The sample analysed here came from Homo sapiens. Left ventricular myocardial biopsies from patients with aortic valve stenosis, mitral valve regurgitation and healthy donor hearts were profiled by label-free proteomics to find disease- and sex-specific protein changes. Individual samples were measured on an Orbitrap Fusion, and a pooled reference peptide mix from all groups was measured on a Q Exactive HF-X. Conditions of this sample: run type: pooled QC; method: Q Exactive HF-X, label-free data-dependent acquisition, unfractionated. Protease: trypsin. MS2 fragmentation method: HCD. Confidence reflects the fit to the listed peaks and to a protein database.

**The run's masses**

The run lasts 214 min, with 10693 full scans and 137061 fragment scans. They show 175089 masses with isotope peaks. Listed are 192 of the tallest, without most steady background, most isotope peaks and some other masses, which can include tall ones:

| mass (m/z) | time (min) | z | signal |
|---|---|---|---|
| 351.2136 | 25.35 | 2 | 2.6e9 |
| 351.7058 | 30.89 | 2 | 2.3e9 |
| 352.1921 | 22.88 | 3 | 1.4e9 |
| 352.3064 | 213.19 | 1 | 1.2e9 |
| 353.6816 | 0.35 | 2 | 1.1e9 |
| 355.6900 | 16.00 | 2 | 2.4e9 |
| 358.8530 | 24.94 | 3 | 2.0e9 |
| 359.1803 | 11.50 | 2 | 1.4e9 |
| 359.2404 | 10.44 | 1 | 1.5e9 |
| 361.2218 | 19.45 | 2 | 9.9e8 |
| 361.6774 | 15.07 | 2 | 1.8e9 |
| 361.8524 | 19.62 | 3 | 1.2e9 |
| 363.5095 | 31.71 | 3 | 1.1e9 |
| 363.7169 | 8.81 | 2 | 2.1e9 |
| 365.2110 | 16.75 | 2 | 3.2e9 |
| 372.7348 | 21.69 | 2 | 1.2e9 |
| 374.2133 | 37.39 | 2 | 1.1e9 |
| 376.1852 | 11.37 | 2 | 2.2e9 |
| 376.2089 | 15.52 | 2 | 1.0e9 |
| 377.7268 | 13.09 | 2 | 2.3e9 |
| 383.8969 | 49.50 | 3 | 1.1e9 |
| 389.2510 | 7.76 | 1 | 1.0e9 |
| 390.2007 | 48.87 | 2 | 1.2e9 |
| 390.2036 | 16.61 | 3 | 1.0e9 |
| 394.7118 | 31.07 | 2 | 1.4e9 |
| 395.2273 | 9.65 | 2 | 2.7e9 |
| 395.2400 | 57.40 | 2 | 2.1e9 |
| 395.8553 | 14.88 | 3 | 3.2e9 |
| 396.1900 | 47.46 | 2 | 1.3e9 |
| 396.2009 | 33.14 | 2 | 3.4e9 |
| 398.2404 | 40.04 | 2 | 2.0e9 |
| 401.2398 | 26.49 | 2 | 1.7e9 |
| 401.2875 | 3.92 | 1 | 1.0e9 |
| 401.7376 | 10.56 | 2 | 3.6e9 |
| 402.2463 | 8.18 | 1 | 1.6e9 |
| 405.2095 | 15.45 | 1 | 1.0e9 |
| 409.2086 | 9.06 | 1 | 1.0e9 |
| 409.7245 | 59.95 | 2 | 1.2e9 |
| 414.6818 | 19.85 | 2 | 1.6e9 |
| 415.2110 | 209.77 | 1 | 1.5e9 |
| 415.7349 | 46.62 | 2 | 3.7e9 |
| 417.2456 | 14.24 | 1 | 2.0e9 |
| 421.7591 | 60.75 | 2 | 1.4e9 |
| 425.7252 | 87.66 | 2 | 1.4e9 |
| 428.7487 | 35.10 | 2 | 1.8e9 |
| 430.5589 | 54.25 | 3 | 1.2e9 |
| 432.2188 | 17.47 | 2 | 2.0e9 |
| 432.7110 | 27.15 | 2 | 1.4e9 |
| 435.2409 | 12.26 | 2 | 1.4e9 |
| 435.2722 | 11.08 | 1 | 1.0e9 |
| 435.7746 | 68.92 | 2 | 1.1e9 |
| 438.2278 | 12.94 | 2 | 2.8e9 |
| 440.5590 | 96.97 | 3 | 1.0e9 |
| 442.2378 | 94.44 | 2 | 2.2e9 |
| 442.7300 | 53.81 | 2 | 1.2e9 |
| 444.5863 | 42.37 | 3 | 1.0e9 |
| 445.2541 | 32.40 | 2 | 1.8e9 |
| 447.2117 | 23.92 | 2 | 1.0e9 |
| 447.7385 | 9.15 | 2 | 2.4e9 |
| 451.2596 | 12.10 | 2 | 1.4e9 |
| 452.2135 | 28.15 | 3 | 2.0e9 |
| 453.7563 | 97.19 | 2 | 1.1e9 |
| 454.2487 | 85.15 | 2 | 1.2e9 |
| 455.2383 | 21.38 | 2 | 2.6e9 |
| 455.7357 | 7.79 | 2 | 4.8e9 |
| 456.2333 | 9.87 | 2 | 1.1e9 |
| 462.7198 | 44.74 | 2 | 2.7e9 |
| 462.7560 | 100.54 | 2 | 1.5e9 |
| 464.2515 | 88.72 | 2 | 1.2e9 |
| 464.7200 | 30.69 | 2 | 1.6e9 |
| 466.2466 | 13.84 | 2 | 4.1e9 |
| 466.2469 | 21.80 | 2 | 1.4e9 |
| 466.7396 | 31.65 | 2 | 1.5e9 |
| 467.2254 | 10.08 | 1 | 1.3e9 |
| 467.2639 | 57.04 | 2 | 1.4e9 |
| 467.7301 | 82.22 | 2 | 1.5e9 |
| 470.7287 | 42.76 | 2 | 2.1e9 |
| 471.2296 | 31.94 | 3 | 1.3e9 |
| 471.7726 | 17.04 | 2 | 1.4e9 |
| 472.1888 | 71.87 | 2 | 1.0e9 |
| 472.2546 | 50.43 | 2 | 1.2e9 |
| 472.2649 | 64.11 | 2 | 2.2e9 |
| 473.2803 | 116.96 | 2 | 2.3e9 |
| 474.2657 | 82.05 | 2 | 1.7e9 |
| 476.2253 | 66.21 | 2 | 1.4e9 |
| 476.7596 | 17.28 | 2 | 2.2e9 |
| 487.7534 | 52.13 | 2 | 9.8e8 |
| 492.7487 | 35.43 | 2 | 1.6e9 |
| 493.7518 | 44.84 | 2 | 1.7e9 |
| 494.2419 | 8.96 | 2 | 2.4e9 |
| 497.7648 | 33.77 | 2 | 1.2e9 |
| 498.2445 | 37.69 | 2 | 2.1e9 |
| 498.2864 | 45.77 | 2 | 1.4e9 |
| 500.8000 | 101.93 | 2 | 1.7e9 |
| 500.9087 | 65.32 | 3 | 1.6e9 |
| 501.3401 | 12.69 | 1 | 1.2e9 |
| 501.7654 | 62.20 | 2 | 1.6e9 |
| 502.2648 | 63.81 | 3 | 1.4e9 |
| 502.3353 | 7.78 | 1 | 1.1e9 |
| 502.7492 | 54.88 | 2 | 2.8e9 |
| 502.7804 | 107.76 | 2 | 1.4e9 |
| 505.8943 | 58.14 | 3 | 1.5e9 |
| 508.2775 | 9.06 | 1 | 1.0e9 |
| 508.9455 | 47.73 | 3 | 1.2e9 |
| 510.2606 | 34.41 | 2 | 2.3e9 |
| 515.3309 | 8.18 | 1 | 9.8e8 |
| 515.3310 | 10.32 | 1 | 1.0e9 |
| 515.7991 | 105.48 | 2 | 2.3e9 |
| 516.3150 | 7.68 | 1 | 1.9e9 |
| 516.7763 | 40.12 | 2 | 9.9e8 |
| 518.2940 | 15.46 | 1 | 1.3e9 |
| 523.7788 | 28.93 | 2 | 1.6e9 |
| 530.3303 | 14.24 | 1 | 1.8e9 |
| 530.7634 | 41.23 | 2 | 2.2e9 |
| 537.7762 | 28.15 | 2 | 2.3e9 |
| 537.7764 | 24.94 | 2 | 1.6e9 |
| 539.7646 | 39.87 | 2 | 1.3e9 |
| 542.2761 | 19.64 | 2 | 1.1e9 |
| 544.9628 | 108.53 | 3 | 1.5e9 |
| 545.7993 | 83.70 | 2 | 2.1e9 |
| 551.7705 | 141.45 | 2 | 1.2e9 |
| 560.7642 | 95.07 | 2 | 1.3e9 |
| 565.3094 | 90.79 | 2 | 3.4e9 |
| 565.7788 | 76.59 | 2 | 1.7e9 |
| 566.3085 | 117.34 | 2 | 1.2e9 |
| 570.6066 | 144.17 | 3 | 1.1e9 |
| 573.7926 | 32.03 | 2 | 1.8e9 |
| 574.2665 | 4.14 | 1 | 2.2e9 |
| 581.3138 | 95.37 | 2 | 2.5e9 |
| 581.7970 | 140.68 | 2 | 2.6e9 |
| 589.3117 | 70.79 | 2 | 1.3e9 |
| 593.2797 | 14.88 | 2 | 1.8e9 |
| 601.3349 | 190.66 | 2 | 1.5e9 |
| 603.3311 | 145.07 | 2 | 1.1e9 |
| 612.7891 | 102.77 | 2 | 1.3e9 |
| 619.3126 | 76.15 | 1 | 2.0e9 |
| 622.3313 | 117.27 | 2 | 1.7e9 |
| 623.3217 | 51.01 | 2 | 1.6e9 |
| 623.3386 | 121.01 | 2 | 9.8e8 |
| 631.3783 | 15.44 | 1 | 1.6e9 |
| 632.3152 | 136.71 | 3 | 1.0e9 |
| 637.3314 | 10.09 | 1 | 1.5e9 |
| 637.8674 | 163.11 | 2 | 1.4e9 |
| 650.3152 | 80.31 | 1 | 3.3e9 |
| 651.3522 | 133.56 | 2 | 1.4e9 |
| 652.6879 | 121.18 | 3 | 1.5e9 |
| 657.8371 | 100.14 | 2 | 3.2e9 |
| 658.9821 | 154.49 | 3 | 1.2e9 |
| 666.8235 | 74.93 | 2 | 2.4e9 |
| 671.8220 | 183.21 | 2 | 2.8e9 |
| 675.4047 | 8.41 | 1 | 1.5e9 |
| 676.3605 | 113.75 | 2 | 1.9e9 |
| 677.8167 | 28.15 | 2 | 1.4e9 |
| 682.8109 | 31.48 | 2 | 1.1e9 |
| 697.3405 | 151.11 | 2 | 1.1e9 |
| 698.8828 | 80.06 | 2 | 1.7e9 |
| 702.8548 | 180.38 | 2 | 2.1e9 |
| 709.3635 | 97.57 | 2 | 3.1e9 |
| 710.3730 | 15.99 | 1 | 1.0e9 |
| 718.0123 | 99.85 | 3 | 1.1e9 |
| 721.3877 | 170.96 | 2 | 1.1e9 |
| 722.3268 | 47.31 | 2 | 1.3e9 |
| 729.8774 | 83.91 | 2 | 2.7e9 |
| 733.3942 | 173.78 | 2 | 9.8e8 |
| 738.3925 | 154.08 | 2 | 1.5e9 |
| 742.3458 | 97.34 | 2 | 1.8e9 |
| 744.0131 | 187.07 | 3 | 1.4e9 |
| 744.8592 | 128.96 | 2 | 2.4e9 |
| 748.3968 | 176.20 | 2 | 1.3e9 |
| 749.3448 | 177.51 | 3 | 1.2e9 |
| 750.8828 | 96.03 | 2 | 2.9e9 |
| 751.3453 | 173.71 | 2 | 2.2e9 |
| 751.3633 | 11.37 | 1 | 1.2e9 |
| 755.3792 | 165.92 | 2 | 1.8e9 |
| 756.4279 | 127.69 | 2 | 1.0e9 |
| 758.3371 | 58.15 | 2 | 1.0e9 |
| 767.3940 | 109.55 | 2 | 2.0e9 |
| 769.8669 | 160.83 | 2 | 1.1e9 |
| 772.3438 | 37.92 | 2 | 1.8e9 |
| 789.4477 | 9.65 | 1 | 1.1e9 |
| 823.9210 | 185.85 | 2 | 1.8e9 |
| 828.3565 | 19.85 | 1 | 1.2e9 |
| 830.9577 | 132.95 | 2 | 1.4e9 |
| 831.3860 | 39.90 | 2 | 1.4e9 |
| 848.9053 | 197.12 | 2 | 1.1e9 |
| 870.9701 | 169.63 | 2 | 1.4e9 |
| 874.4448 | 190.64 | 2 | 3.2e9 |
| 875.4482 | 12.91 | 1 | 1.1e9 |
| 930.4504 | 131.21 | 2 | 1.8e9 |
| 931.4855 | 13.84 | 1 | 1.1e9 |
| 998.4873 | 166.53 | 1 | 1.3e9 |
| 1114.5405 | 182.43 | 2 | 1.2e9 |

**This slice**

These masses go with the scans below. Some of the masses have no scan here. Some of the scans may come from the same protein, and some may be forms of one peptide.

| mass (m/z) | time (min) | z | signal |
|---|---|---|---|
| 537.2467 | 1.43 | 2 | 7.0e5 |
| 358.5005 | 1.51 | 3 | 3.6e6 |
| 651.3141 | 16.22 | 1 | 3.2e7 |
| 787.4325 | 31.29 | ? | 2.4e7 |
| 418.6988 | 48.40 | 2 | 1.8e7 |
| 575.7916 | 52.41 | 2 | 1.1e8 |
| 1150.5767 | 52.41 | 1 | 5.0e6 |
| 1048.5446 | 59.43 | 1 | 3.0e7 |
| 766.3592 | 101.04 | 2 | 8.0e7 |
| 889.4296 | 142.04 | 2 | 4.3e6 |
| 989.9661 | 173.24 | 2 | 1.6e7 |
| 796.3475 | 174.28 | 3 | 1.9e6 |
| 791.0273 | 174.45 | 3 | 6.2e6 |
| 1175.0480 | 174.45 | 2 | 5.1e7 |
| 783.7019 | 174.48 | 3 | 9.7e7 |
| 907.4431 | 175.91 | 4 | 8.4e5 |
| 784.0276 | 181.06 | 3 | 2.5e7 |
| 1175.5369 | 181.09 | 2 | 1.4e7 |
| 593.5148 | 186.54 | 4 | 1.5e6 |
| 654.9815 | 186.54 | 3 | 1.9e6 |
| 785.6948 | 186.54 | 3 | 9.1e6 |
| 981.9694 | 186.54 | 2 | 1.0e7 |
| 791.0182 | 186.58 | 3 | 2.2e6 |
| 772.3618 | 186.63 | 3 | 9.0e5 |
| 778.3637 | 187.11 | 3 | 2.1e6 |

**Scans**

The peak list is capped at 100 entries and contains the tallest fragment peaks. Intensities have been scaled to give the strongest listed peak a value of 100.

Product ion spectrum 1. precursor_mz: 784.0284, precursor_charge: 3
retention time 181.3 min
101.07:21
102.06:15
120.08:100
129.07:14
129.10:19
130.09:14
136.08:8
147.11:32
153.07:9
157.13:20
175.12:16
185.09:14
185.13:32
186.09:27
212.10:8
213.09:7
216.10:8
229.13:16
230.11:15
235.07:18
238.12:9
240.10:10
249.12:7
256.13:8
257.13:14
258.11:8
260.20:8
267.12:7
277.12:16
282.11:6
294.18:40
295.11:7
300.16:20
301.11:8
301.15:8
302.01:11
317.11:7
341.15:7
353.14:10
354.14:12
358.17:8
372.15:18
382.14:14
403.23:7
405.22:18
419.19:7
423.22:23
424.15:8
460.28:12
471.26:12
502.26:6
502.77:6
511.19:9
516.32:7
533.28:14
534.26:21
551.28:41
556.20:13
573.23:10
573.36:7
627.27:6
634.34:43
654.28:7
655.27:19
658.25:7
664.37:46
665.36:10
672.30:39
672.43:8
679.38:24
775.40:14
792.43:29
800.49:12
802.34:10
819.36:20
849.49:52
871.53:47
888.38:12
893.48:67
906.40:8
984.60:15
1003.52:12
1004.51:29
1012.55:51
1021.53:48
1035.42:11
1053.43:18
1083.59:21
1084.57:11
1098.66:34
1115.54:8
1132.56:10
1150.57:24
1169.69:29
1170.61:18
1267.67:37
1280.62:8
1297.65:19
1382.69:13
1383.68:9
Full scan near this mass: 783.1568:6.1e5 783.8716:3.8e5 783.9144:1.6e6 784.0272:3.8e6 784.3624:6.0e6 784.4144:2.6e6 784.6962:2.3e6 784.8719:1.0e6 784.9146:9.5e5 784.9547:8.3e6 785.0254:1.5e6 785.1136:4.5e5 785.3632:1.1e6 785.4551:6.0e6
Marked peaks:
| m/z | ion |
|---|---|
| 147.11 | y1 +K |
| 294.18 | y2 +F |
| 423.22 | y3 +E |
| 551.28 | y4 +Q |
| 664.37 | y5 +I |
| 792.43 | y6 +Q |
| 893.48 | y7 +T |
| 1021.53 | y8 +Q |
| 1150.57 | y9 +E |
| 1297.65 | y10 +F |
| 129.07 | b2 +AG |
| 186.09 | b3 +G |
| 257.13 | b4 +A |
| 372.15 | b5 +N[Deamidated] |
| 573.23 | b7 +SN |
| 672.30 | b8 +V |
| 819.36 | b9 +F |
| 906.40 | b10 +S |
| 1053.43 | b11 +M[Oxidation] |
| 129.10 | y1-18 |
| 130.09 | y1-17 |
| 533.28 | y4-18 |
| 534.26 | y4-17 |
| 775.40 | y6-17 |
| 1003.52 | y8-18 |
| 1004.51 | y8-17 |
| 502.26 | y8-18^2 |
| 1132.56 | y9-18 |
| 1280.62 | y10-17 |
| 354.14 | b5-18 |
| 556.20 | b7-17 |
| 654.28 | b8-18 |
| 655.27 | b8-17 |
| 802.34 | b9-17 |
| 888.38 | b10-18 |
| 1035.42 | b11-18 |
| 101.07 | a2 |
| 229.13 | a4 |
| 212.10 | internal QT-18 |
| 230.11 | internal QT |
| 235.07 | internal SM[Oxidation] |
| 240.10 | internal EQ-18 |
| 249.12 | internal FE-28 |
| 258.11 | internal EQ |
| 267.12 | internal M[Oxidation]F-28 |
| 277.12 | internal FE |
| 295.11 | internal M[Oxidation]F |
| 301.11 | internal GGAN[Deamidated] |
| 301.15 | internal SNV |
| 317.11 | internal N[Deamidated]SN |
| 358.17 | internal QTQ |
| 382.14 | internal FSM[Oxidation] |
| 424.15 | internal M[Oxidation]FE |
| 471.26 | internal QTQI |
| 511.19 | internal SM[Oxidation]FE |
| 102.06 | Imm-E |
| 120.08 | Imm-F |
Leading candidate: AGGAN[Deamidated]SNVFSM[Oxidation]FEQTQIQEFK [95%]
Protein: Myosin regulatory light chain 2, ventricular/cardiac muscle isoform (MYL2, P10916)

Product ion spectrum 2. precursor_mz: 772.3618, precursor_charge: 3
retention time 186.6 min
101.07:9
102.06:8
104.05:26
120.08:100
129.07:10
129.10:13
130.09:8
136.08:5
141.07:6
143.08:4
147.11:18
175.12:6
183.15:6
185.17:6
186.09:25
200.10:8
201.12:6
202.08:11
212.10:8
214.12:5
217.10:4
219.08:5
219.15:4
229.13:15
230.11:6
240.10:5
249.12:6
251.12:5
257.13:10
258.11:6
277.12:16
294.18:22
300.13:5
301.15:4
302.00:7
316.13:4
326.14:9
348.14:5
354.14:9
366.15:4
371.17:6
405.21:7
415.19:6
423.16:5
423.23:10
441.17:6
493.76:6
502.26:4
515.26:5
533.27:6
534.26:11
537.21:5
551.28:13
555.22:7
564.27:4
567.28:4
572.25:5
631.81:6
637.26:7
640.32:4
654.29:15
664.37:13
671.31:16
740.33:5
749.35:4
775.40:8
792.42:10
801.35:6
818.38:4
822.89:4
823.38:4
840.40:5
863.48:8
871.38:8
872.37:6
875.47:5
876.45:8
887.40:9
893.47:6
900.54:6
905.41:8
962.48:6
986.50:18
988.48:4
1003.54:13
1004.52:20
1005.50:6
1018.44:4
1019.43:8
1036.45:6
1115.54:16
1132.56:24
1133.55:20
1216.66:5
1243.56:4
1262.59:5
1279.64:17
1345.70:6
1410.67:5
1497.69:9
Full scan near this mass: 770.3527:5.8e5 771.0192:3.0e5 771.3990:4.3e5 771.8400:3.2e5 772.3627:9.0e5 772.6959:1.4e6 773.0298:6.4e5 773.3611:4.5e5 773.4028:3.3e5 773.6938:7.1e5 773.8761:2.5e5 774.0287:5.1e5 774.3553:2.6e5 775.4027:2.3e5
Relative to scan 1, the neutral mass is about 35.00 Da lighter. The peaks in common include that scan's b3, b4, y1, y2, y3, y4, y5 and y6.
Marked peaks:
| m/z | ion |
|---|---|
| 147.11 | y1 +K |
| 294.18 | y2 +F |
| 423.23 | y3 +E |
| 551.28 | y4 +Q |
| 664.37 | y5 +I |
| 792.42 | y6 +Q |
| 875.47 | y7 +T[Dehydrated] |
| 1003.54 | y8 +Q |
| 502.26 | y8^2 |
| 1132.56 | y9 +E |
| 1279.64 | y10 +F |
| 640.32 | y10^2 |
| 1410.67 | y11 +M |
| 1497.69 | y12 +S |
| 749.35 | y12^2 |
| 822.89 | y13^2 +F |
| 129.07 | b2 +AG |
| 186.09 | b3 +G |
| 257.13 | b4 +A |
| 371.17 | b5 +N |
| 572.25 | b7 +SN |
| 671.31 | b8 +V |
| 818.38 | b9 +F |
| 905.41 | b10 +S |
| 1036.45 | b11 +M |
| 129.10 | y1-18 |
| 130.09 | y1-17 |
| 405.21 | y3-18 |
| 533.27 | y4-18 |
| 534.26 | y4-17 |
| 775.40 | y6-17 |
| 986.50 | y8-17 |
| 493.76 | y8-17^2 |
| 1115.54 | y9-17 |
| 1262.59 | y10-17 |
| 631.81 | y10-17^2 |
| 354.14 | b5-17 |
| 441.17 | b6-17 |
| 555.22 | b7-17 |
| 654.29 | b8-17 |
| 801.35 | b9-17 |
| 887.40 | b10-18 |
| 1018.44 | b11-18 |
| 1019.43 | b11-17 |
| 101.07 | a2 |
| 229.13 | a4 |
| 202.08 | internal NS |
| 212.10 | internal QT[Dehydrated] |
| 214.12 | internal NV |
| 219.08 | internal SM |
| 230.11 | internal EQ-28 |
| 240.10 | internal EQ-18 |
| 249.12 | internal FE-28 |
| 258.11 | internal EQ |
| 277.12 | internal FE |
| 300.13 | internal GGAN |
| 301.15 | internal SNV |
| 316.13 | internal NSN |
| 348.14 | internal FSM-18 |
| 366.15 | internal FSM |
| 415.19 | internal NSNV |
| 102.06 | Imm-E |
| 104.05 | Imm-M |
| 120.08 | Imm-F |
Leading candidate: AGGANSNVFSMFEQT[Dehydrated]QIQEFK [50%] / AGGANSNVFSMFE[Dehydrated]QTQIQEFK [20%]
The peaks do not settle the modification site.
Protein: Myosin regulatory light chain 2, ventricular/cardiac muscle isoform (MYL2, P10916), if the peptide is right

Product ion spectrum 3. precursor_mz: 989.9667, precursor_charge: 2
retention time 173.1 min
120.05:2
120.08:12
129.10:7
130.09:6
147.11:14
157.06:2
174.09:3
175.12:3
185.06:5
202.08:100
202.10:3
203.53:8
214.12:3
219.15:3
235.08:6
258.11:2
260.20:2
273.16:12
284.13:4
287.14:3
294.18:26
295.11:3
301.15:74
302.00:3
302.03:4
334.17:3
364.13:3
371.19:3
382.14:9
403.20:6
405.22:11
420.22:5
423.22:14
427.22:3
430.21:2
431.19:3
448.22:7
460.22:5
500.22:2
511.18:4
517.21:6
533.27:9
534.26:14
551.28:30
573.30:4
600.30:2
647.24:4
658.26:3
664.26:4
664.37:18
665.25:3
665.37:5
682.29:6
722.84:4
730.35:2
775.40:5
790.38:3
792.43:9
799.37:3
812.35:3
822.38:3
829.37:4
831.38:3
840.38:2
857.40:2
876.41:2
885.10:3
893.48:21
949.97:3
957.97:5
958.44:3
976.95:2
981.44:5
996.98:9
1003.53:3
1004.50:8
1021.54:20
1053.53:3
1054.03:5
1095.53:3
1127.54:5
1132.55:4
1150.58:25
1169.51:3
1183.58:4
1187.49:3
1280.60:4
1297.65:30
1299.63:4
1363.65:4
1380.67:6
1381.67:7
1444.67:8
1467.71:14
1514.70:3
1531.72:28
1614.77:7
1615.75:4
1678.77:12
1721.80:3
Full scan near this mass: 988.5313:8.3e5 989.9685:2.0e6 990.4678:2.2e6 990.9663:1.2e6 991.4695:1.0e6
Against scan 1, the neutral mass is about 371.14 Da lighter. The peaks in common include scan 1's y3, y4, y5, y6, y7, y8, y9 and y10. Moved by the same mass: scan 1's b7 to 202.08 (b2 here), b8 to 301.15 (b3 here), b9 to 448.22 (b4 here), b11 to 682.29 (b6 here).
Marked peaks:
| m/z | ion |
|---|---|
| 147.11 | y1 +K |
| 294.18 | y2 +F |
| 423.22 | y3 +E |
| 551.28 | y4 +Q |
| 664.37 | y5 +I |
| 792.43 | y6 +Q |
| 893.48 | y7 +T |
| 1021.54 | y8 +Q |
| 1150.58 | y9 +E |
| 1297.65 | y10 +F |
| 1444.67 | y11 +M[Oxidation] |
| 722.84 | y11^2 |
| 1531.72 | y12 +S |
| 1678.77 | y13 +F |
| 202.08 | b2 +SN |
| 301.15 | b3 +V |
| 448.22 | b4 +F |
| 682.29 | b6 +SM[Oxidation] |
| 1187.49 | b10 |
| 129.10 | y1-18 |
| 130.09 | y1-17 |
| 405.22 | y3-18 |
| 533.27 | y4-18 |
| 534.26 | y4-17 |
| 775.40 | y6-17 |
| 1003.53 | y8-18 |
| 1004.50 | y8-17 |
| 1132.55 | y9-18 |
| 1280.60 | y10-17 |
| 1467.71 | y12-64 |
| 1514.70 | y12-17 |
| 831.38 | y13-17^2 |
| 185.06 | b2-17 |
| 284.13 | b3-17 |
| 430.21 | b4-18 |
| 431.19 | b4-17 |
| 665.25 | b6-17 |
| 1169.51 | b10-18 |
| 174.09 | a2 |
| 273.16 | a3 |
| 420.22 | a4 |
| 957.97 | p-64^2 |
| 981.44 | p-17^2 |
| 214.12 | internal NV |
| 235.08 | internal SM[Oxidation] |
| 258.11 | internal EQ |
| 295.11 | internal M[Oxidation]F |
| 334.17 | internal VFS |
| 364.13 | internal FSM[Oxidation]-18 |
| 371.19 | internal IQE |
| 382.14 | internal FSM[Oxidation] |
| 120.08 | Imm-F |
Leading candidate: SNVFSM[Oxidation]FEQTQIQEFK [99%]
Protein: Myosin regulatory light chain 2, ventricular/cardiac muscle isoform (MYL2, P10916)

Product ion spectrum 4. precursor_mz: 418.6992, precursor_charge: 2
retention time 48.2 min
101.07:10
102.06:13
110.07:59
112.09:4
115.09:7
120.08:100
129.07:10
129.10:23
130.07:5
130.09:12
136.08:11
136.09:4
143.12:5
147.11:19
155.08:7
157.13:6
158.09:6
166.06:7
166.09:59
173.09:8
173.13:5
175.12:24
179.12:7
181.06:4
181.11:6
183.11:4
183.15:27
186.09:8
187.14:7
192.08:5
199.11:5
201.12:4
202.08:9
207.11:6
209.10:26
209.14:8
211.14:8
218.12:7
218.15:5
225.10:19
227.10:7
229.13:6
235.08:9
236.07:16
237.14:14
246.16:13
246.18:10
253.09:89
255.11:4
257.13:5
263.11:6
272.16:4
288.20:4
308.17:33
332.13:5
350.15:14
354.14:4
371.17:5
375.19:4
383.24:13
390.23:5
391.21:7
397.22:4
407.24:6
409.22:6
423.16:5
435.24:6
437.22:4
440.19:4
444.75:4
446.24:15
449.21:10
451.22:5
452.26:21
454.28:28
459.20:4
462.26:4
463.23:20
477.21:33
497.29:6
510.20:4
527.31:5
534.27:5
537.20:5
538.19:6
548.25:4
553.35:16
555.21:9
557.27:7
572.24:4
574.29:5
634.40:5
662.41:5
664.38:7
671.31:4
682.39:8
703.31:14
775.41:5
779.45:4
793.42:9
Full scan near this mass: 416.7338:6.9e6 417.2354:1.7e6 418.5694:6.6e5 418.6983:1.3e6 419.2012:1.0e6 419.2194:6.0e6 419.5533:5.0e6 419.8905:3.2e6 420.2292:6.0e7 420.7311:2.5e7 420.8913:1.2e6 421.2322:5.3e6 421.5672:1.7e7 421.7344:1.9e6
Against scan 1, this peptide measures about 1513.68 Da lighter. Recurring here: scan 1's b2, b3 and b4.
Marked peaks:
| m/z | ion |
|---|---|
| 166.09 | y1 +F |
| 129.07 | b2 +AG |
| 186.09 | b3 +G |
| 257.13 | b4 +A |
| 371.17 | b5 +N |
| 572.24 | b7 +SN |
| 671.31 | b8 +V |
| 354.14 | b5-17 |
| 440.19 | b6-18 |
| 555.21 | b7-17 |
| 101.07 | a2 |
| 158.09 | a3 |
| 229.13 | a4 |
| 120.08 | Imm-F |
Leading candidate: AGGANSNVF [70%]
Protein: Myosin regulatory light chain 2, ventricular/cardiac muscle isoform (MYL2, P10916), if the peptide is right

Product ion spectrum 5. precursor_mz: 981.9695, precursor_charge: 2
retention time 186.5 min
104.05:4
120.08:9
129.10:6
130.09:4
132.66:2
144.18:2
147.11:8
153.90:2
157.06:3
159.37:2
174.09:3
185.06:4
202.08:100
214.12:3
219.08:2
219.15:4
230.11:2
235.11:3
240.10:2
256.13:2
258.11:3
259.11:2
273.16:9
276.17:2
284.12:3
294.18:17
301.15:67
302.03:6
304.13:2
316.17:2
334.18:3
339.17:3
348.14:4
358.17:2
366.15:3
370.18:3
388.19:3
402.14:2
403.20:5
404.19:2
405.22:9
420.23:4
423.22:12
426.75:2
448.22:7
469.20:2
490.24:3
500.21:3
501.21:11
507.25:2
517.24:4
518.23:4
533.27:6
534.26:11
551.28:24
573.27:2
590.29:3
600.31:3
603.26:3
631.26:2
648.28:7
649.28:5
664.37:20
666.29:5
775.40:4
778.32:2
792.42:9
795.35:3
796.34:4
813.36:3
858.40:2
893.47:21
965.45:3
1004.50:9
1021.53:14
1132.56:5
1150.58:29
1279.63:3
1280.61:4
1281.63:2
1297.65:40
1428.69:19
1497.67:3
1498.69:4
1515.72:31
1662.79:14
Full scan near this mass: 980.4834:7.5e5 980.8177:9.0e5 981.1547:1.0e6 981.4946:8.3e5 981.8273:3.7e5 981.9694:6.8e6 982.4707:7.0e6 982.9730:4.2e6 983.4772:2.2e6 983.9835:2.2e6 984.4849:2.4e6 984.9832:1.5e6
Compared with scan 3, the neutral mass is about 15.99 Da lighter. Shared peaks include that scan's y3, y4, y5, y6, y7, y8, y9 and y10. Moved by the same mass: that scan's b6 to 666.29, y11 to 1428.69, y12 to 1515.72, y13 to 1662.79.
Marked peaks:
| m/z | ion |
|---|---|
| 147.11 | y1 +K |
| 294.18 | y2 +F |
| 423.22 | y3 +E |
| 551.28 | y4 +Q |
| 664.37 | y5 +I |
| 792.42 | y6 +Q |
| 893.47 | y7 +T |
| 1021.53 | y8 +Q |
| 1150.58 | y9 +E |
| 1297.65 | y10 +F |
| 1428.69 | y11 +M |
| 1515.72 | y12 +S |
| 1662.79 | y13 +F |
| 202.08 | b2 +SN |
| 301.15 | b3 +V |
| 448.22 | b4 +F |
| 666.29 | b6 +SM |
| 813.36 | b7 +F |
| 129.10 | y1-18 |
| 130.09 | y1-17 |
| 276.17 | y2-18 |
| 533.27 | y4-18 |
| 534.26 | y4-17 |
| 775.40 | y6-17 |
| 1004.50 | y8-17 |
| 1132.56 | y9-18 |
| 1279.63 | y10-18 |
| 1280.61 | y10-17 |
| 1498.69 | y12-17 |
| 185.06 | b2-17 |
| 284.12 | b3-17 |
| 517.24 | b5-18 |
| 518.23 | b5-17 |
| 648.28 | b6-18 |
| 795.35 | b7-18 |
| 796.34 | b7-17 |
| 174.09 | a2 |
| 273.16 | a3 |
| 420.23 | a4 |
| 214.12 | internal NV |
| 219.08 | internal SM |
| 230.11 | internal QT |
| 235.11 | internal FS |
| 240.10 | internal EQ-18 |
| 258.11 | internal EQ |
| 316.17 | internal VFS-18 |
| 334.18 | internal VFS |
| 358.17 | internal QTQ |
| 104.05 | Imm-M |
| 120.08 | Imm-F |
Leading candidate: SNVFSMFEQTQIQEFK [99%]
Protein: Myosin regulatory light chain 2, ventricular/cardiac muscle isoform (MYL2, P10916)

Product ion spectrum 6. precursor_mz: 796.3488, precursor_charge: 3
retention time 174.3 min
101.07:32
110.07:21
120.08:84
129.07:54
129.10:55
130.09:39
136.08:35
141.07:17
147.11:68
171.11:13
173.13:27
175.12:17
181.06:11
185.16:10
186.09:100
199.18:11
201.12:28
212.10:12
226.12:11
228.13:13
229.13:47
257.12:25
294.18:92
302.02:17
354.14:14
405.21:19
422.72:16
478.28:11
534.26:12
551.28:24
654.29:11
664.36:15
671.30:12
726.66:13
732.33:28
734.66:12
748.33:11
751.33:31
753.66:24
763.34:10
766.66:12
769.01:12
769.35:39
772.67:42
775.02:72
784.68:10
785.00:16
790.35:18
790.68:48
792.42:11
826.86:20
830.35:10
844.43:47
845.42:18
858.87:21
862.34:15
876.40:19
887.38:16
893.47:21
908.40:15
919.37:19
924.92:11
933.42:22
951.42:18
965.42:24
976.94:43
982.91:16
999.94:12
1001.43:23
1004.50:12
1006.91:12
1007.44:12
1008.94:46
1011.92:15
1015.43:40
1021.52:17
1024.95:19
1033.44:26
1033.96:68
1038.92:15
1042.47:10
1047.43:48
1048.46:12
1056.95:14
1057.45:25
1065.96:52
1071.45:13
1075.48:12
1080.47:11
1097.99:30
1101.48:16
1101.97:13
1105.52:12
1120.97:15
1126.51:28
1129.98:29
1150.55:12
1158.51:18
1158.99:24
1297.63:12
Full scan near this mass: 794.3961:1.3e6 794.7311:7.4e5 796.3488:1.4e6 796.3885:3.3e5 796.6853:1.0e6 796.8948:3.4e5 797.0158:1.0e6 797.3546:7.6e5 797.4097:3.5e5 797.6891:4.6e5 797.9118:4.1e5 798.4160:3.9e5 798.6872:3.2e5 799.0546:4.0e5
Against scan 1, the neutral mass is about 36.96 Da heavier. Recurring here: that scan's b4, y1, y2, y4, y5, y6, y7 and y8.
Marked peaks:
| m/z | ion |
|---|---|
| 147.11 | y1 +K |
| 294.18 | y2 +F |
| 551.28 | y4 +QE |
| 664.36 | y5 +I |
| 792.42 | y6 +Q |
| 893.47 | y7 +T |
| 1021.52 | y8 +Q |
| 858.87 | y13^2 |
| 908.40 | y14^2 +V |
| 965.42 | y15^2 +N |
| 1008.94 | y16^2 +S |
| 1065.96 | y17^2 +N |
| 1101.48 | y18^2 +A |
| 734.66 | y18^3 |
| 1129.98 | y19^2 +G |
| 753.66 | y19^3 |
| 1158.51 | y20^2 +G |
| 772.67 | y20^3 |
| 129.07 | b2 +AG |
| 186.09 | b3 +G |
| 257.12 | b4 +A |
| 671.30 | b8 |
| 129.10 | y1-18 |
| 130.09 | y1-17 |
| 405.21 | y3-18 |
| 534.26 | y4-17 |
| 1004.50 | y8-17 |
| 826.86 | y13-64^2 |
| 876.40 | y14-64^2 |
| 933.42 | y15-64^2 |
| 976.94 | y16-64^2 |
| 999.94 | y16-18^2 |
| 1033.96 | y17-64^2 |
| 1056.95 | y17-18^2 |
| 1057.45 | y17-17^2 |
| 1097.99 | y19-64^2 |
| 1120.97 | y19-18^2 |
| 1126.51 | y20-64^2 |
| 354.14 | b5-17 |
| 654.29 | b8-17 |
| 101.07 | a2 |
| 229.13 | a4 |
| 775.02 | p-64^3 |
| 790.35 | p-18^3 |
| 790.68 | p-17^3 |
| 120.08 | Imm-F |
Leading candidate: AGGANSNVFSM[Oxidation]FEQTQIQEFK with a calcium ion in place of two protons (+37.947 Da); the site is not settled [90%]
Protein: Myosin regulatory light chain 2, ventricular/cardiac muscle isoform (MYL2, P10916)

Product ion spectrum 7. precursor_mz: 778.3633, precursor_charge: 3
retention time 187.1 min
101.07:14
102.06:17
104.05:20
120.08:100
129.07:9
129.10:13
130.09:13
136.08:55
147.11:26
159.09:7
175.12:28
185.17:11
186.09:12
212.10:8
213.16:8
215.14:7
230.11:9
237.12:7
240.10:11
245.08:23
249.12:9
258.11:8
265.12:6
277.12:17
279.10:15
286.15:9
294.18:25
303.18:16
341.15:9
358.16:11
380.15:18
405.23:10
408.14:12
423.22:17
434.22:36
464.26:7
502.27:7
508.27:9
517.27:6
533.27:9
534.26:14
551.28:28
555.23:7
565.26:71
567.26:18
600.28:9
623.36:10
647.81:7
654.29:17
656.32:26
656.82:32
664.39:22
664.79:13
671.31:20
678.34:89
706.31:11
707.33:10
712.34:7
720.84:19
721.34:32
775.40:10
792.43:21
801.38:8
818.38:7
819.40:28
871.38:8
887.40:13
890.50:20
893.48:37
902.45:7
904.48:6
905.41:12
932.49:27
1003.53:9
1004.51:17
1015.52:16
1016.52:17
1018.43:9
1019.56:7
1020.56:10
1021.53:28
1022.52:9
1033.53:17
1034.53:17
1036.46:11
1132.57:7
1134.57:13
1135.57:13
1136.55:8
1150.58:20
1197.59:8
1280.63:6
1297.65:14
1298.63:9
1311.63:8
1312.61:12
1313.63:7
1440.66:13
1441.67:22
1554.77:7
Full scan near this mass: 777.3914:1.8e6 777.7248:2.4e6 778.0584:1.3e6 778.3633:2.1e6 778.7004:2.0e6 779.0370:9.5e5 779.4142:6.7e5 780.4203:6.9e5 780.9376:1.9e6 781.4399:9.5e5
Compared with scan 5, this peptide measures about 370.14 Da heavier. Shared peaks include scan 5's y2, y3, y4, y6, y7, y8, y9 and y10. Moved by the same mass: scan 5's b3 to 671.31 (b8 here), b4 to 818.38 (b9 here), b6 to 1036.46 (b11 here).
Marked peaks:
| m/z | ion |
|---|---|
| 147.11 | y1 +K |
| 294.18 | y2 +F |
| 423.22 | y3 +E |
| 551.28 | y4 +Q |
| 792.43 | y6 +QI |
| 893.48 | y7 +T |
| 1021.53 | y8 +Q |
| 1150.58 | y9 +E |
| 1297.65 | y10 +F |
| 129.07 | b2 +AG |
| 186.09 | b3 +G |
| 671.31 | b8 |
| 818.38 | b9 +F |
| 905.41 | b10 +S |
| 1036.46 | b11 +M |
| 129.10 | y1-18 |
| 130.09 | y1-17 |
| 533.27 | y4-18 |
| 534.26 | y4-17 |
| 775.40 | y6-17 |
| 1003.53 | y8-18 |
| 1004.51 | y8-17 |
| 502.27 | y8-18^2 |
| 1132.57 | y9-18 |
| 1280.63 | y10-17 |
| 654.29 | b8-17 |
| 887.40 | b10-18 |
| 1018.43 | b11-18 |
| 101.07 | a2 |
| 102.06 | Imm-E |
| 104.05 | Imm-M |
| 120.08 | Imm-F |
Leading candidate: AGGANSNVFSMFEQTQIQEFK [90%]
Protein: Myosin regulatory light chain 2, ventricular/cardiac muscle isoform (MYL2, P10916)

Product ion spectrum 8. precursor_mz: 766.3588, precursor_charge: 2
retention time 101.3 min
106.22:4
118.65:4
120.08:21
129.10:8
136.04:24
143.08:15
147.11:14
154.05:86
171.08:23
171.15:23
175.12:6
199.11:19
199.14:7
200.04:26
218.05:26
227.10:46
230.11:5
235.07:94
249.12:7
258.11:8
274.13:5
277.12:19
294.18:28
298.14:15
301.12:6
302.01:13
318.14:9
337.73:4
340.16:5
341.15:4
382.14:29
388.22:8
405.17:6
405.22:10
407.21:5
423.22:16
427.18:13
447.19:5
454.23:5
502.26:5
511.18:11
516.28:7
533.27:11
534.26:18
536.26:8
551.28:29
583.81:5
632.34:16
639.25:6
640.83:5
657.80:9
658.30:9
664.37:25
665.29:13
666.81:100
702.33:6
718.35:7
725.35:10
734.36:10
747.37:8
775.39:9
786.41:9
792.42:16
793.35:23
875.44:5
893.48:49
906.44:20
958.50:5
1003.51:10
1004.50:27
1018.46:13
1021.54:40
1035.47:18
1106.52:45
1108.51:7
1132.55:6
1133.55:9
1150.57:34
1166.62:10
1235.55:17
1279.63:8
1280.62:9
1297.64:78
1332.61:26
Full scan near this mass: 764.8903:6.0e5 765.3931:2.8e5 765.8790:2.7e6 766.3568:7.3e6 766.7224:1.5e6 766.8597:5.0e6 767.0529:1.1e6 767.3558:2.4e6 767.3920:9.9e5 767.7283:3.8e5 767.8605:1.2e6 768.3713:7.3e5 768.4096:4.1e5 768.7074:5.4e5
Relative to scan 3, the neutral mass is about 447.22 Da lighter. Recurring here: that scan's y3, y4, y5, y6, y7, y8, y9 and y10. Shifted by that mass: that scan's b6 to 235.07 (b2 here).
Marked peaks:
| m/z | ion |
|---|---|
| 147.11 | y1 +K |
| 294.18 | y2 +F |
| 423.22 | y3 +E |
| 551.28 | y4 +Q |
| 664.37 | y5 +I |
| 792.42 | y6 +Q |
| 893.48 | y7 +T |
| 1021.54 | y8 +Q |
| 1150.57 | y9 +E |
| 1297.64 | y10 +F |
| 235.07 | b2 +SM[Oxidation] |
| 382.14 | b3 +F |
| 511.18 | b4 +E |
| 639.25 | b5 +Q |
| 129.10 | y1-18 |
| 533.27 | y4-18 |
| 534.26 | y4-17 |
| 1003.51 | y8-18 |
| 1004.50 | y8-17 |
| 502.26 | y8-18^2 |
| 1133.55 | y9-17 |
| 1279.63 | y10-18 |
| 1280.62 | y10-17 |
| 171.08 | b2-64 |
| 318.14 | b3-64 |
| 447.19 | b4-64 |
| 734.36 | p-64^2 |
| 230.11 | internal QT |
| 249.12 | internal FE-28 |
| 258.11 | internal EQ |
| 277.12 | internal FE |
| 120.08 | Imm-F |
Leading candidate: SM[Oxidation]FEQTQIQEFK [99%]
Protein: Myosin regulatory light chain 2, ventricular/cardiac muscle isoform (MYL2, P10916)

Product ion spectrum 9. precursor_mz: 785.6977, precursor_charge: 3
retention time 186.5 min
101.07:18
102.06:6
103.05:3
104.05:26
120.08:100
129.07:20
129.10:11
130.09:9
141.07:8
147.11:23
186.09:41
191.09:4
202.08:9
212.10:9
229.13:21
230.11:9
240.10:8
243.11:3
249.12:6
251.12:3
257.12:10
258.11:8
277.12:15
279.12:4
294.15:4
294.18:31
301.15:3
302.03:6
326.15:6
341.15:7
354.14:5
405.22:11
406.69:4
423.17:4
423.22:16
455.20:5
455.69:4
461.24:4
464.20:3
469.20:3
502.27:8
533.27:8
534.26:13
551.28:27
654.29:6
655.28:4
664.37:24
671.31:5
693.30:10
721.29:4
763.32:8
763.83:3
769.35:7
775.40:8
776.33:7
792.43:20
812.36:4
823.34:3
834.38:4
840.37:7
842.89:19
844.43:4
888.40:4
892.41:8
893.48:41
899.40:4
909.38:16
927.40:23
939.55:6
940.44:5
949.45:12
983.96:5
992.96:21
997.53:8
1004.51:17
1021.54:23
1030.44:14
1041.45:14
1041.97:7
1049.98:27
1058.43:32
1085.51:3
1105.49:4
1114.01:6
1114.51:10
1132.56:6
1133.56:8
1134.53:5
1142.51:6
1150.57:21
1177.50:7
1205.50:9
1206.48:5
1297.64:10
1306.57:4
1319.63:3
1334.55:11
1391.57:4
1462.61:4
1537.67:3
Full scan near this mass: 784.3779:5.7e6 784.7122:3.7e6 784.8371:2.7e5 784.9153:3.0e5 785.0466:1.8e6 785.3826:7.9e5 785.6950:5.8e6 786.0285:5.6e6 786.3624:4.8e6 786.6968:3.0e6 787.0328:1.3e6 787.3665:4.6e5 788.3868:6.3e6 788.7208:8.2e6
Marked peaks: no ion series assigned
Leading candidate: no confident match

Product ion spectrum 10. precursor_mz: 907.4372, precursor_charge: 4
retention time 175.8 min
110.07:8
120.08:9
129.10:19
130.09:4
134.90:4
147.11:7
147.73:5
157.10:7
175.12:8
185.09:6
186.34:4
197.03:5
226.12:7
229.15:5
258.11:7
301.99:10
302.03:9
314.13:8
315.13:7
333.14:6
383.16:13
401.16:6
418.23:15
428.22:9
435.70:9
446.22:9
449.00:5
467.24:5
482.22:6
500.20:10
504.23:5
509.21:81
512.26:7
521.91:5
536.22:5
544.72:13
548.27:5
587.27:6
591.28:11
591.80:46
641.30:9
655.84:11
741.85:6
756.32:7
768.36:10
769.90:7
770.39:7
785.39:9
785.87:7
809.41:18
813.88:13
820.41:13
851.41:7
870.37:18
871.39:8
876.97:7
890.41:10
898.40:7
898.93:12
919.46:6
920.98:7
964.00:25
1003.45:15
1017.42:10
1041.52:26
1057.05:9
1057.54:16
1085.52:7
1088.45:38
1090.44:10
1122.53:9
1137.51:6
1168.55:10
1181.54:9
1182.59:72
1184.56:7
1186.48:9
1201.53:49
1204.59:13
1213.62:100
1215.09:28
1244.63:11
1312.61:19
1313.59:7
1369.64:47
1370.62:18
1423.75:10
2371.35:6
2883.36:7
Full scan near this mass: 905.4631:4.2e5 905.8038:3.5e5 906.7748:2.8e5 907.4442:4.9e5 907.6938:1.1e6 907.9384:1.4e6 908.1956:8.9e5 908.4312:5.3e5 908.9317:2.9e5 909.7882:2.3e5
Marked peaks:
| m/z | ion |
|---|---|
| 175.12 | y1 +R |
| 1085.52 | y11 |
| 1182.59 | y12 +P |
| 591.80 | y12^2 |
| 655.84 | y13^2 +K |
| 1423.75 | y14 +L |
| 769.90 | y15^2 +D |
| 820.41 | y16^2 +T |
| 876.97 | y17^2 +L |
| 964.00 | y19^2 +SS |
| 1057.05 | y21^2 +SV |
| 1213.62 | y24^2 +PSE |
| 809.41 | y24^3 |
| 512.26 | b4 |
| 641.30 | b5 +E |
| 756.32 | b6 +D |
| 870.37 | b7 +N |
| 435.70 | b7^2 |
| 1017.42 | b8 +M[Oxidation] |
| 509.21 | b8^2 |
| 1088.45 | b9 +A |
| 544.72 | b9^2 |
| 1201.53 | b10 +L |
| 1204.59 | y24-18^2 |
| 500.20 | b8-18^2 |
| 536.22 | b9-17^2 |
| 157.10 | internal PS-28 |
| 185.09 | internal PS |
| 314.13 | internal PSE |
| 587.27 | internal PSESVS |
| 110.07 | Imm-H |
| 120.08 | Imm-F |
Leading candidate: HNLFEDNM[Oxidation]ALPSESVSSLTDLKPPTGSNQASPAR [99%]
Protein: Protein Niban 1 (NIBAN1, Q9BZQ8)

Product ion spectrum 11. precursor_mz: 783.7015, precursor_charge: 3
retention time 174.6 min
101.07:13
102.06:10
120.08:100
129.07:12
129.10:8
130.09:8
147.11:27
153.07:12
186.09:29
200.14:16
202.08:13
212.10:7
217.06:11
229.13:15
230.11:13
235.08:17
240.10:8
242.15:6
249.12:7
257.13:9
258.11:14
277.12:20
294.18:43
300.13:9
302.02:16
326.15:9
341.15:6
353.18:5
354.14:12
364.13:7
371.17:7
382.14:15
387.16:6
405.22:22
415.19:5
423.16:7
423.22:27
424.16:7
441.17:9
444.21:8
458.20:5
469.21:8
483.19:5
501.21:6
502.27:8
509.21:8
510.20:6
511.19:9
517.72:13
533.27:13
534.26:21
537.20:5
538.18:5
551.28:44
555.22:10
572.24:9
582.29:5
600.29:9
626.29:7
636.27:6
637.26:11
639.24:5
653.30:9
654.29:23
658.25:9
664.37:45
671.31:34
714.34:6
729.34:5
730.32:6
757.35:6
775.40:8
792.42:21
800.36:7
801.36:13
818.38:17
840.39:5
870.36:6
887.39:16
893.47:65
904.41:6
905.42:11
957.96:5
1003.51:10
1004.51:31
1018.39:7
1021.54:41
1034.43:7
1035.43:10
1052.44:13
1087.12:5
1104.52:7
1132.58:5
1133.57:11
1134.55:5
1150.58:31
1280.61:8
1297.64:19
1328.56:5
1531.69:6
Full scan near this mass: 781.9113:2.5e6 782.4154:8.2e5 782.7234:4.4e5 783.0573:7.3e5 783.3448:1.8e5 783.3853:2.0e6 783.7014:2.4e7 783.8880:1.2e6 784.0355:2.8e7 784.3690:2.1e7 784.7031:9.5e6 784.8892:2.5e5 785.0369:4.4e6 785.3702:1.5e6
Relative to scan 1, the neutral mass is about 0.98 Da lighter. The peaks in common include scan 1's y3, y4, y5, y6, y7, y8, y9 and y10. Shifted by that mass: scan 1's b5 to 371.17, b7 to 572.24, b8 to 671.31, b9 to 818.38, b10 to 905.42.
Marked peaks:
| m/z | ion |
|---|---|
| 147.11 | y1 +K |
| 294.18 | y2 +F |
| 423.22 | y3 +E |
| 551.28 | y4 +Q |
| 664.37 | y5 +I |
| 792.42 | y6 +Q |
| 893.47 | y7 +T |
| 1021.54 | y8 +Q |
| 1150.58 | y9 +E |
| 1297.64 | y10 +F |
| 129.07 | b2 +AG |
| 186.09 | b3 +G |
| 257.13 | b4 +A |
| 371.17 | b5 +N |
| 458.20 | b6 +S |
| 572.24 | b7 +N |
| 671.31 | b8 +V |
| 818.38 | b9 +F |
| 905.42 | b10 +S |
| 1052.44 | b11 +M[Oxidation] |
| 1328.56 | b13 +FE |
| 129.10 | y1-18 |
| 130.09 | y1-17 |
| 533.27 | y4-18 |
| 534.26 | y4-17 |
| 775.40 | y6-17 |
| 1004.51 | y8-17 |
| 502.27 | y8-18^2 |
| 1280.61 | y10-17 |
| 757.35 | y12-18^2 |
| 354.14 | b5-17 |
| 441.17 | b6-17 |
| 555.22 | b7-17 |
| 653.30 | b8-18 |
| 654.29 | b8-17 |
| 800.36 | b9-18 |
| 801.36 | b9-17 |
| 1034.43 | b11-18 |
| 1035.43 | b11-17 |
| 101.07 | a2 |
| 229.13 | a4 |
| 202.08 | internal NS |
| 212.10 | internal QT-18 |
| 217.06 | internal SM[Oxidation]-18 |
| 230.11 | internal QT |
| 235.08 | internal SM[Oxidation] |
| 240.10 | internal EQ-18 |
| 242.15 | internal QI |
| 249.12 | internal FE-28 |
| 258.11 | internal EQ |
| 277.12 | internal FE |
| 300.13 | internal GGAN |
| 364.13 | internal FSM[Oxidation]-18 |
| 382.14 | internal FSM[Oxidation] |
| 387.16 | internal ANSN |
| 415.19 | internal NSNV |
| 424.16 | internal M[Oxidation]FE |
| 511.19 | internal SM[Oxidation]FE |
| 102.06 | Imm-E |
| 120.08 | Imm-F |
Leading candidate: AGGANSNVFSM[Oxidation]FEQTQIQEFK [99%]
Protein: Myosin regulatory light chain 2, ventricular/cardiac muscle isoform (MYL2, P10916)

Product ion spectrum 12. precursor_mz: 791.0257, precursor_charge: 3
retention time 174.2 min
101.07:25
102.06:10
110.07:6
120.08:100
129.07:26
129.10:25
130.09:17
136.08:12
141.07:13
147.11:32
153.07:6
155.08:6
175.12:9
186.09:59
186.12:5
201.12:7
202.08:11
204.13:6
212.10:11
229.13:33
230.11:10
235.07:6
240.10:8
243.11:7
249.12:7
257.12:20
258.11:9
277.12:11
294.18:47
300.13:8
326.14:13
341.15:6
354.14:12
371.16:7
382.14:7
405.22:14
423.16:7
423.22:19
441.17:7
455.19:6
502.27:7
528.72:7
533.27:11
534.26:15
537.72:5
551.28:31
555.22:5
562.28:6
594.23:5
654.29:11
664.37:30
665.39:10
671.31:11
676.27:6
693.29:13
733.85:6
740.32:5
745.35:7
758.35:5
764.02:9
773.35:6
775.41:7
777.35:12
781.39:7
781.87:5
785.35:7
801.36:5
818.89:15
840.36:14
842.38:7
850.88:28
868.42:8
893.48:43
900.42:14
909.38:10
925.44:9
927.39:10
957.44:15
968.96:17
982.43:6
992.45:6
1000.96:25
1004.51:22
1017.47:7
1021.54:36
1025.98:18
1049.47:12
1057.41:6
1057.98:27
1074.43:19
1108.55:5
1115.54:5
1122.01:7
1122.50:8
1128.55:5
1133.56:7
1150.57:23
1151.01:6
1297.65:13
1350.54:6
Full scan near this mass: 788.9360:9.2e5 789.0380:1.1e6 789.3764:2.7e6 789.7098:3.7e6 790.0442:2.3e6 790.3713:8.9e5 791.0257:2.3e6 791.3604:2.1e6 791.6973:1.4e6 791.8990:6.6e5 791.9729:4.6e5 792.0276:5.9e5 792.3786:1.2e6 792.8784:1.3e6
Marked peaks: no ion series assigned
Leading candidate: unassigned

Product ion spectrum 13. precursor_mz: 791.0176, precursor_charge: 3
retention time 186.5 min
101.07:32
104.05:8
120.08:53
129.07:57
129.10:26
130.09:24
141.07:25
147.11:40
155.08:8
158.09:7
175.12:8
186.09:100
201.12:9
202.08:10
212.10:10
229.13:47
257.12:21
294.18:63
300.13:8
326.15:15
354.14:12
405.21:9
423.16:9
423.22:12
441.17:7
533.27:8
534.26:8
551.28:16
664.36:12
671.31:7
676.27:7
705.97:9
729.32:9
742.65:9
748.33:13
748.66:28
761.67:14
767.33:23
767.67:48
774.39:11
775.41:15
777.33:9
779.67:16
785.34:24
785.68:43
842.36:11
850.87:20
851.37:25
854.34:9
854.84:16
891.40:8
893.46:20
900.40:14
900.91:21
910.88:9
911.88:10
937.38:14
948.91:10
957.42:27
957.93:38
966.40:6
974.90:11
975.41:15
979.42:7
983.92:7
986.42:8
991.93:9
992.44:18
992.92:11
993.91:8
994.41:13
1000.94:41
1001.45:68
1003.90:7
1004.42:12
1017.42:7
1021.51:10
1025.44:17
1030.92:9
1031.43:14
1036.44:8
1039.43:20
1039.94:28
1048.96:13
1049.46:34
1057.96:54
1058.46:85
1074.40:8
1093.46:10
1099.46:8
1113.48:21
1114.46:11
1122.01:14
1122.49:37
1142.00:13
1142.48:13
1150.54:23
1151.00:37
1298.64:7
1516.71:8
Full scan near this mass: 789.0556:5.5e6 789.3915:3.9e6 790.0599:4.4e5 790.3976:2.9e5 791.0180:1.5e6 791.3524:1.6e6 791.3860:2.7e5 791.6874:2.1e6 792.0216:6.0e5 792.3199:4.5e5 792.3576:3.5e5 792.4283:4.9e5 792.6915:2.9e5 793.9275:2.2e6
Relative to scan 6, the neutral mass is about 15.99 Da lighter. The peaks in common include that scan's b4, b8, y1, y2, y4, y5, y7 and y8. Shifted by that mass, divided by the ion's charge: scan 6's y13^2 to 850.87, y14^2 to 900.40, y15^2 to 957.42, y16^2 to 1000.94, y17^2 to 1057.96.
Marked peaks:
| m/z | ion |
|---|---|
| 147.11 | y1 +K |
| 294.18 | y2 +F |
| 423.22 | y3 +E |
| 551.28 | y4 +Q |
| 664.36 | y5 +I |
| 893.46 | y7 +TQ |
| 1021.51 | y8 +Q |
| 777.33 | y12^2 |
| 850.87 | y13^2 +F |
| 900.40 | y14^2 +V |
| 957.42 | y15^2 +N |
| 1000.94 | y16^2 +S |
| 1057.96 | y17^2 +N |
| 1093.46 | y18^2 +A |
| 1122.01 | y19^2 +G |
| 748.33 | y19^3 |
| 767.33 | y20^3 +G |
| 129.07 | b2 +AG |
| 186.09 | b3 +G |
| 257.12 | b4 +A |
| 671.31 | b8 |
| 1036.44 | b11 +FSM |
| 129.10 | y1-18 |
| 130.09 | y1-17 |
| 405.21 | y3-18 |
| 533.27 | y4-18 |
| 534.26 | y4-17 |
| 775.41 | y6-17 |
| 842.36 | y13-17^2 |
| 891.40 | y14-18^2 |
| 948.91 | y15-17^2 |
| 991.93 | y16-18^2 |
| 992.44 | y16-17^2 |
| 1048.96 | y17-18^2 |
| 1049.46 | y17-17^2 |
| 1113.48 | y19-17^2 |
| 1142.00 | y20-17^2 |
| 354.14 | b5-17 |
| 441.17 | b6-17 |
| 101.07 | a2 |
| 158.09 | a3 |
| 229.13 | a4 |
| 785.34 | p-17^3 |
| 202.08 | internal NS |
| 300.13 | internal GGAN |
| 104.05 | Imm-M |
| 120.08 | Imm-F |
| 748.66 | y19^3 M+1 |
| 767.67 | y20^3 M+1 |
| 785.68 | p-17^3 M+1 |
| 851.37 | y13^2 M+1 |
| 900.91 | y14^2 M+1 |
| 957.93 | y15^2 M+1 |
| 1001.45 | y16^2 M+1 |
| 1058.46 | y17^2 M+1 |
Leading candidate: AGGANSNVFSMFEQTQIQEFK and a calcium ion in place of two protons (+37.947 Da), position not fixed by the fragments [90%]
Protein: Myosin regulatory light chain 2, ventricular/cardiac muscle isoform (MYL2, P10916)

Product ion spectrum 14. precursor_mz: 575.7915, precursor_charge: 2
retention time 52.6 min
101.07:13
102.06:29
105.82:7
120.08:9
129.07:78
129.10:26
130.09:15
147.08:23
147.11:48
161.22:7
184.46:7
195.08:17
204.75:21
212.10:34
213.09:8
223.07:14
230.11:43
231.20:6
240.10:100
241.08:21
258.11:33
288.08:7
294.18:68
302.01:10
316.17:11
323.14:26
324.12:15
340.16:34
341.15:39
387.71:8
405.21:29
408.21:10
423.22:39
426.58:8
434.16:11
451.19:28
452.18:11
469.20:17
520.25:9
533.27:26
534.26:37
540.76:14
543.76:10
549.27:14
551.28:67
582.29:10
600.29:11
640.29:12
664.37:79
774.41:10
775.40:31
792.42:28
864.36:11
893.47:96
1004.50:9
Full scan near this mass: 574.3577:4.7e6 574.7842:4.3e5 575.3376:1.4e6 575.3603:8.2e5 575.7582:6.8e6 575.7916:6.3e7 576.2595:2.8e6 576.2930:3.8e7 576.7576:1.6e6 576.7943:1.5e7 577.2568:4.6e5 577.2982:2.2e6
Against scan 5, this peptide measures about 812.36 Da lighter. Recurring here: that scan's y1, y2, y3, y4, y5, y6 and y7.
Marked peaks:
| m/z | ion |
|---|---|
| 147.11 | y1 +K |
| 294.18 | y2 +F |
| 423.22 | y3 +E |
| 551.28 | y4 +Q |
| 664.37 | y5 +I |
| 792.42 | y6 +Q |
| 893.47 | y7 +T |
| 258.11 | b2 +EQ |
| 600.29 | b5 +TQI |
| 129.10 | y1-18 |
| 130.09 | y1-17 |
| 405.21 | y3-18 |
| 533.27 | y4-18 |
| 534.26 | y4-17 |
| 774.41 | y6-18 |
| 775.40 | y6-17 |
| 387.71 | y6-18^2 |
| 1004.50 | y8-17 |
| 240.10 | b2-18 |
| 241.08 | b2-17 |
| 341.15 | b3-18 |
| 469.20 | b4-18 |
| 582.29 | b5-18 |
| 102.06 | a1 |
| 230.11 | a2 |
| 101.07 | Imm-Q |
| 120.08 | Imm-F |
Leading candidate: EQTQIQEFK [99%]
Protein: Myosin regulatory light chain 2, ventricular/cardiac muscle isoform (MYL2, P10916) (or a close relative)

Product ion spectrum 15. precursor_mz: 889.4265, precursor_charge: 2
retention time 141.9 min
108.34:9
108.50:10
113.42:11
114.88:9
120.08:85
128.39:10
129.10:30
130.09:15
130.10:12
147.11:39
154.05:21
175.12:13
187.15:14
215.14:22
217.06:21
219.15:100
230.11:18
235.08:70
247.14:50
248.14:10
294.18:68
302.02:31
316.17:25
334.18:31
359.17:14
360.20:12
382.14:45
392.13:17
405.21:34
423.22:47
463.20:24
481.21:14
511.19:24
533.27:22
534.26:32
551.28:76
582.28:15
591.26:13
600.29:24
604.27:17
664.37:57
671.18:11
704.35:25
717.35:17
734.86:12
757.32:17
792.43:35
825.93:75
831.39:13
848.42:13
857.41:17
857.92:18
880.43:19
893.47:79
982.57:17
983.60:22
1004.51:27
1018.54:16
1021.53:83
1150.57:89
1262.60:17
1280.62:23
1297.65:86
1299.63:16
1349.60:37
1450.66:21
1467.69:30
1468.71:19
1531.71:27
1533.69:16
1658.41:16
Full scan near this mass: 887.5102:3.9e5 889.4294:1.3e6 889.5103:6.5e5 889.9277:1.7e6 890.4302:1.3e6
Against scan 3, the neutral mass is about 201.08 Da lighter. The peaks in common include scan 3's y4, y5, y6, y7, y8, y9, y10 and y12. Moved by the same mass: that scan's b4 to 247.14 (b2 here), b6 to 481.21 (b4 here).
Marked peaks:
| m/z | ion |
|---|---|
| 147.11 | y1 +K |
| 294.18 | y2 +F |
| 423.22 | y3 +E |
| 551.28 | y4 +Q |
| 664.37 | y5 +I |
| 792.43 | y6 +Q |
| 893.47 | y7 +T |
| 1021.53 | y8 +Q |
| 1150.57 | y9 +E |
| 1297.65 | y10 +F |
| 1531.71 | y12 +SM[Oxidation] |
| 247.14 | b2 +VF |
| 334.18 | b3 +S |
| 481.21 | b4 +M[Oxidation] |
| 757.32 | b6 +FE |
| 129.10 | y1-18 |
| 130.09 | y1-17 |
| 405.21 | y3-18 |
| 533.27 | y4-18 |
| 534.26 | y4-17 |
| 1004.51 | y8-17 |
| 1280.62 | y10-17 |
| 831.39 | y13-17^2 |
| 316.17 | b3-18 |
| 463.20 | b4-18 |
| 219.15 | a2 |
| 880.43 | p-18^2 |
| 217.06 | internal SM[Oxidation]-18 |
| 230.11 | internal QT |
| 235.08 | internal SM[Oxidation] |
| 382.14 | internal FSM[Oxidation] |
| 511.19 | internal SM[Oxidation]FE |
| 120.08 | Imm-F |
Leading candidate: VFSM[Oxidation]FEQTQIQEFK [99%]
Protein: Myosin regulatory light chain 2, ventricular/cardiac muscle isoform (MYL2, P10916)

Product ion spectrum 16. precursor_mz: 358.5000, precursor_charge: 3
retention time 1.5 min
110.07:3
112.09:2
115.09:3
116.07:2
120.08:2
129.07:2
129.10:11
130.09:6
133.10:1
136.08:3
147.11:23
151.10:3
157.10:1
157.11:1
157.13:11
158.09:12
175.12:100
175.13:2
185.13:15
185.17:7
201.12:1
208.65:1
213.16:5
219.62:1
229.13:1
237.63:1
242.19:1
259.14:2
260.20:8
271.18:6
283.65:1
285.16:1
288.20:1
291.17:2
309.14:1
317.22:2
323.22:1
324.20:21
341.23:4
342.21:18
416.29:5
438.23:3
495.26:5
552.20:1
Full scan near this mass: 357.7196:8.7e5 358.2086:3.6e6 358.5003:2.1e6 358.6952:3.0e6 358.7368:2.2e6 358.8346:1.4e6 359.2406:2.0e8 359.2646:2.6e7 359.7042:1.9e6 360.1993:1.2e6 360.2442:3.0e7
Marked peaks:
| m/z | ion |
|---|---|
| 147.11 | y1 +K |
| 309.14 | b5^2 |
| 129.10 | y1-18 |
| 130.09 | y1-17 |
| 110.07 | Imm-H |
| 136.08 | Imm-Y |
Leading candidate: HLNHDYM[Oxidation]K [90%]
Protein: Protein Niban 1 (NIBAN1, Q9BZQ8)

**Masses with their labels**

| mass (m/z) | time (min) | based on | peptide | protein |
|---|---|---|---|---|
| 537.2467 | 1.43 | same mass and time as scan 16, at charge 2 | HLNHDYM[Oxidation]K | NIBAN1 |
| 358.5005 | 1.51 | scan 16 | HLNHDYM[Oxidation]K | NIBAN1 |
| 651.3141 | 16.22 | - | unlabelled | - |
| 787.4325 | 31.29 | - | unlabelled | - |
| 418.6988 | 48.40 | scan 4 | AGGANSNVF (uncertain) | MYL2, if the peptide is right |
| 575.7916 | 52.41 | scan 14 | EQTQIQEFK | MYL2 (or a close relative) |
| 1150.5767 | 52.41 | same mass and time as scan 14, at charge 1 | EQTQIQEFK | MYL2 (or a close relative) |
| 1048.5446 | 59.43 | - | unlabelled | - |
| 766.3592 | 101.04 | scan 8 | SM[Oxidation]FEQTQIQEFK | MYL2 |
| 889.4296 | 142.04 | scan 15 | VFSM[Oxidation]FEQTQIQEFK | MYL2 |
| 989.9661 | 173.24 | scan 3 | SNVFSM[Oxidation]FEQTQIQEFK | MYL2 |
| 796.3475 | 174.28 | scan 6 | AGGANSNVFSM[Oxidation]FEQTQIQEFK with a calcium ion in place of two protons (+37.947 Da); the site is not settled | MYL2 |
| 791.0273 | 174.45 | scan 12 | unlabelled | - |
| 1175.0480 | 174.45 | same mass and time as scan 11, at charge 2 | AGGANSNVFSM[Oxidation]FEQTQIQEFK | MYL2 |
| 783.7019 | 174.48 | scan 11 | AGGANSNVFSM[Oxidation]FEQTQIQEFK | MYL2 |
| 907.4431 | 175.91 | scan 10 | HNLFEDNM[Oxidation]ALPSESVSSLTDLKPPTGSNQASPAR | NIBAN1 |
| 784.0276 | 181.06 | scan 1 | AGGAN[Deamidated]SNVFSM[Oxidation]FEQTQIQEFK | MYL2 |
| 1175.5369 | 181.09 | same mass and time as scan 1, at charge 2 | AGGAN[Deamidated]SNVFSM[Oxidation]FEQTQIQEFK | MYL2 |
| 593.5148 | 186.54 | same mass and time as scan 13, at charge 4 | AGGANSNVFSMFEQTQIQEFK plus a calcium ion in place of two protons (+37.947 Da), site not determined | MYL2 |
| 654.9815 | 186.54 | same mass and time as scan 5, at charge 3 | SNVFSMFEQTQIQEFK | MYL2 |
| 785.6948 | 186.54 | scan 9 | unlabelled | - |
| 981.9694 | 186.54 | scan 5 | SNVFSMFEQTQIQEFK | MYL2 |
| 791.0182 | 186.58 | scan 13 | AGGANSNVFSMFEQTQIQEFK, carrying a calcium ion in place of two protons (+37.947 Da) at an undetermined site | MYL2 |
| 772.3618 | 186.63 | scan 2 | AGGANSNVFSMFEQT[Dehydrated]QIQEFK (uncertain) | MYL2, if the peptide is right |
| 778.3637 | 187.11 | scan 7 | AGGANSNVFSMFEQTQIQEFK | MYL2 |

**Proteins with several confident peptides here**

- Scans 1, 3, 5, 6, 7, 8, 11, 13, 14 and 15: 5 peptides of Myosin regulatory light chain 2, ventricular/cardiac muscle isoform (MYL2, P10916). These scans cover residues 10-30 of its 166 residues. 1 of the peptides could also come from a close relative. Scans 2 and 4 may belong here too.
- Scans 10 and 16: 2 peptides of Protein Niban 1 (NIBAN1, Q9BZQ8). These scans cover residues 197-204 and 566-599 of its 928 residues.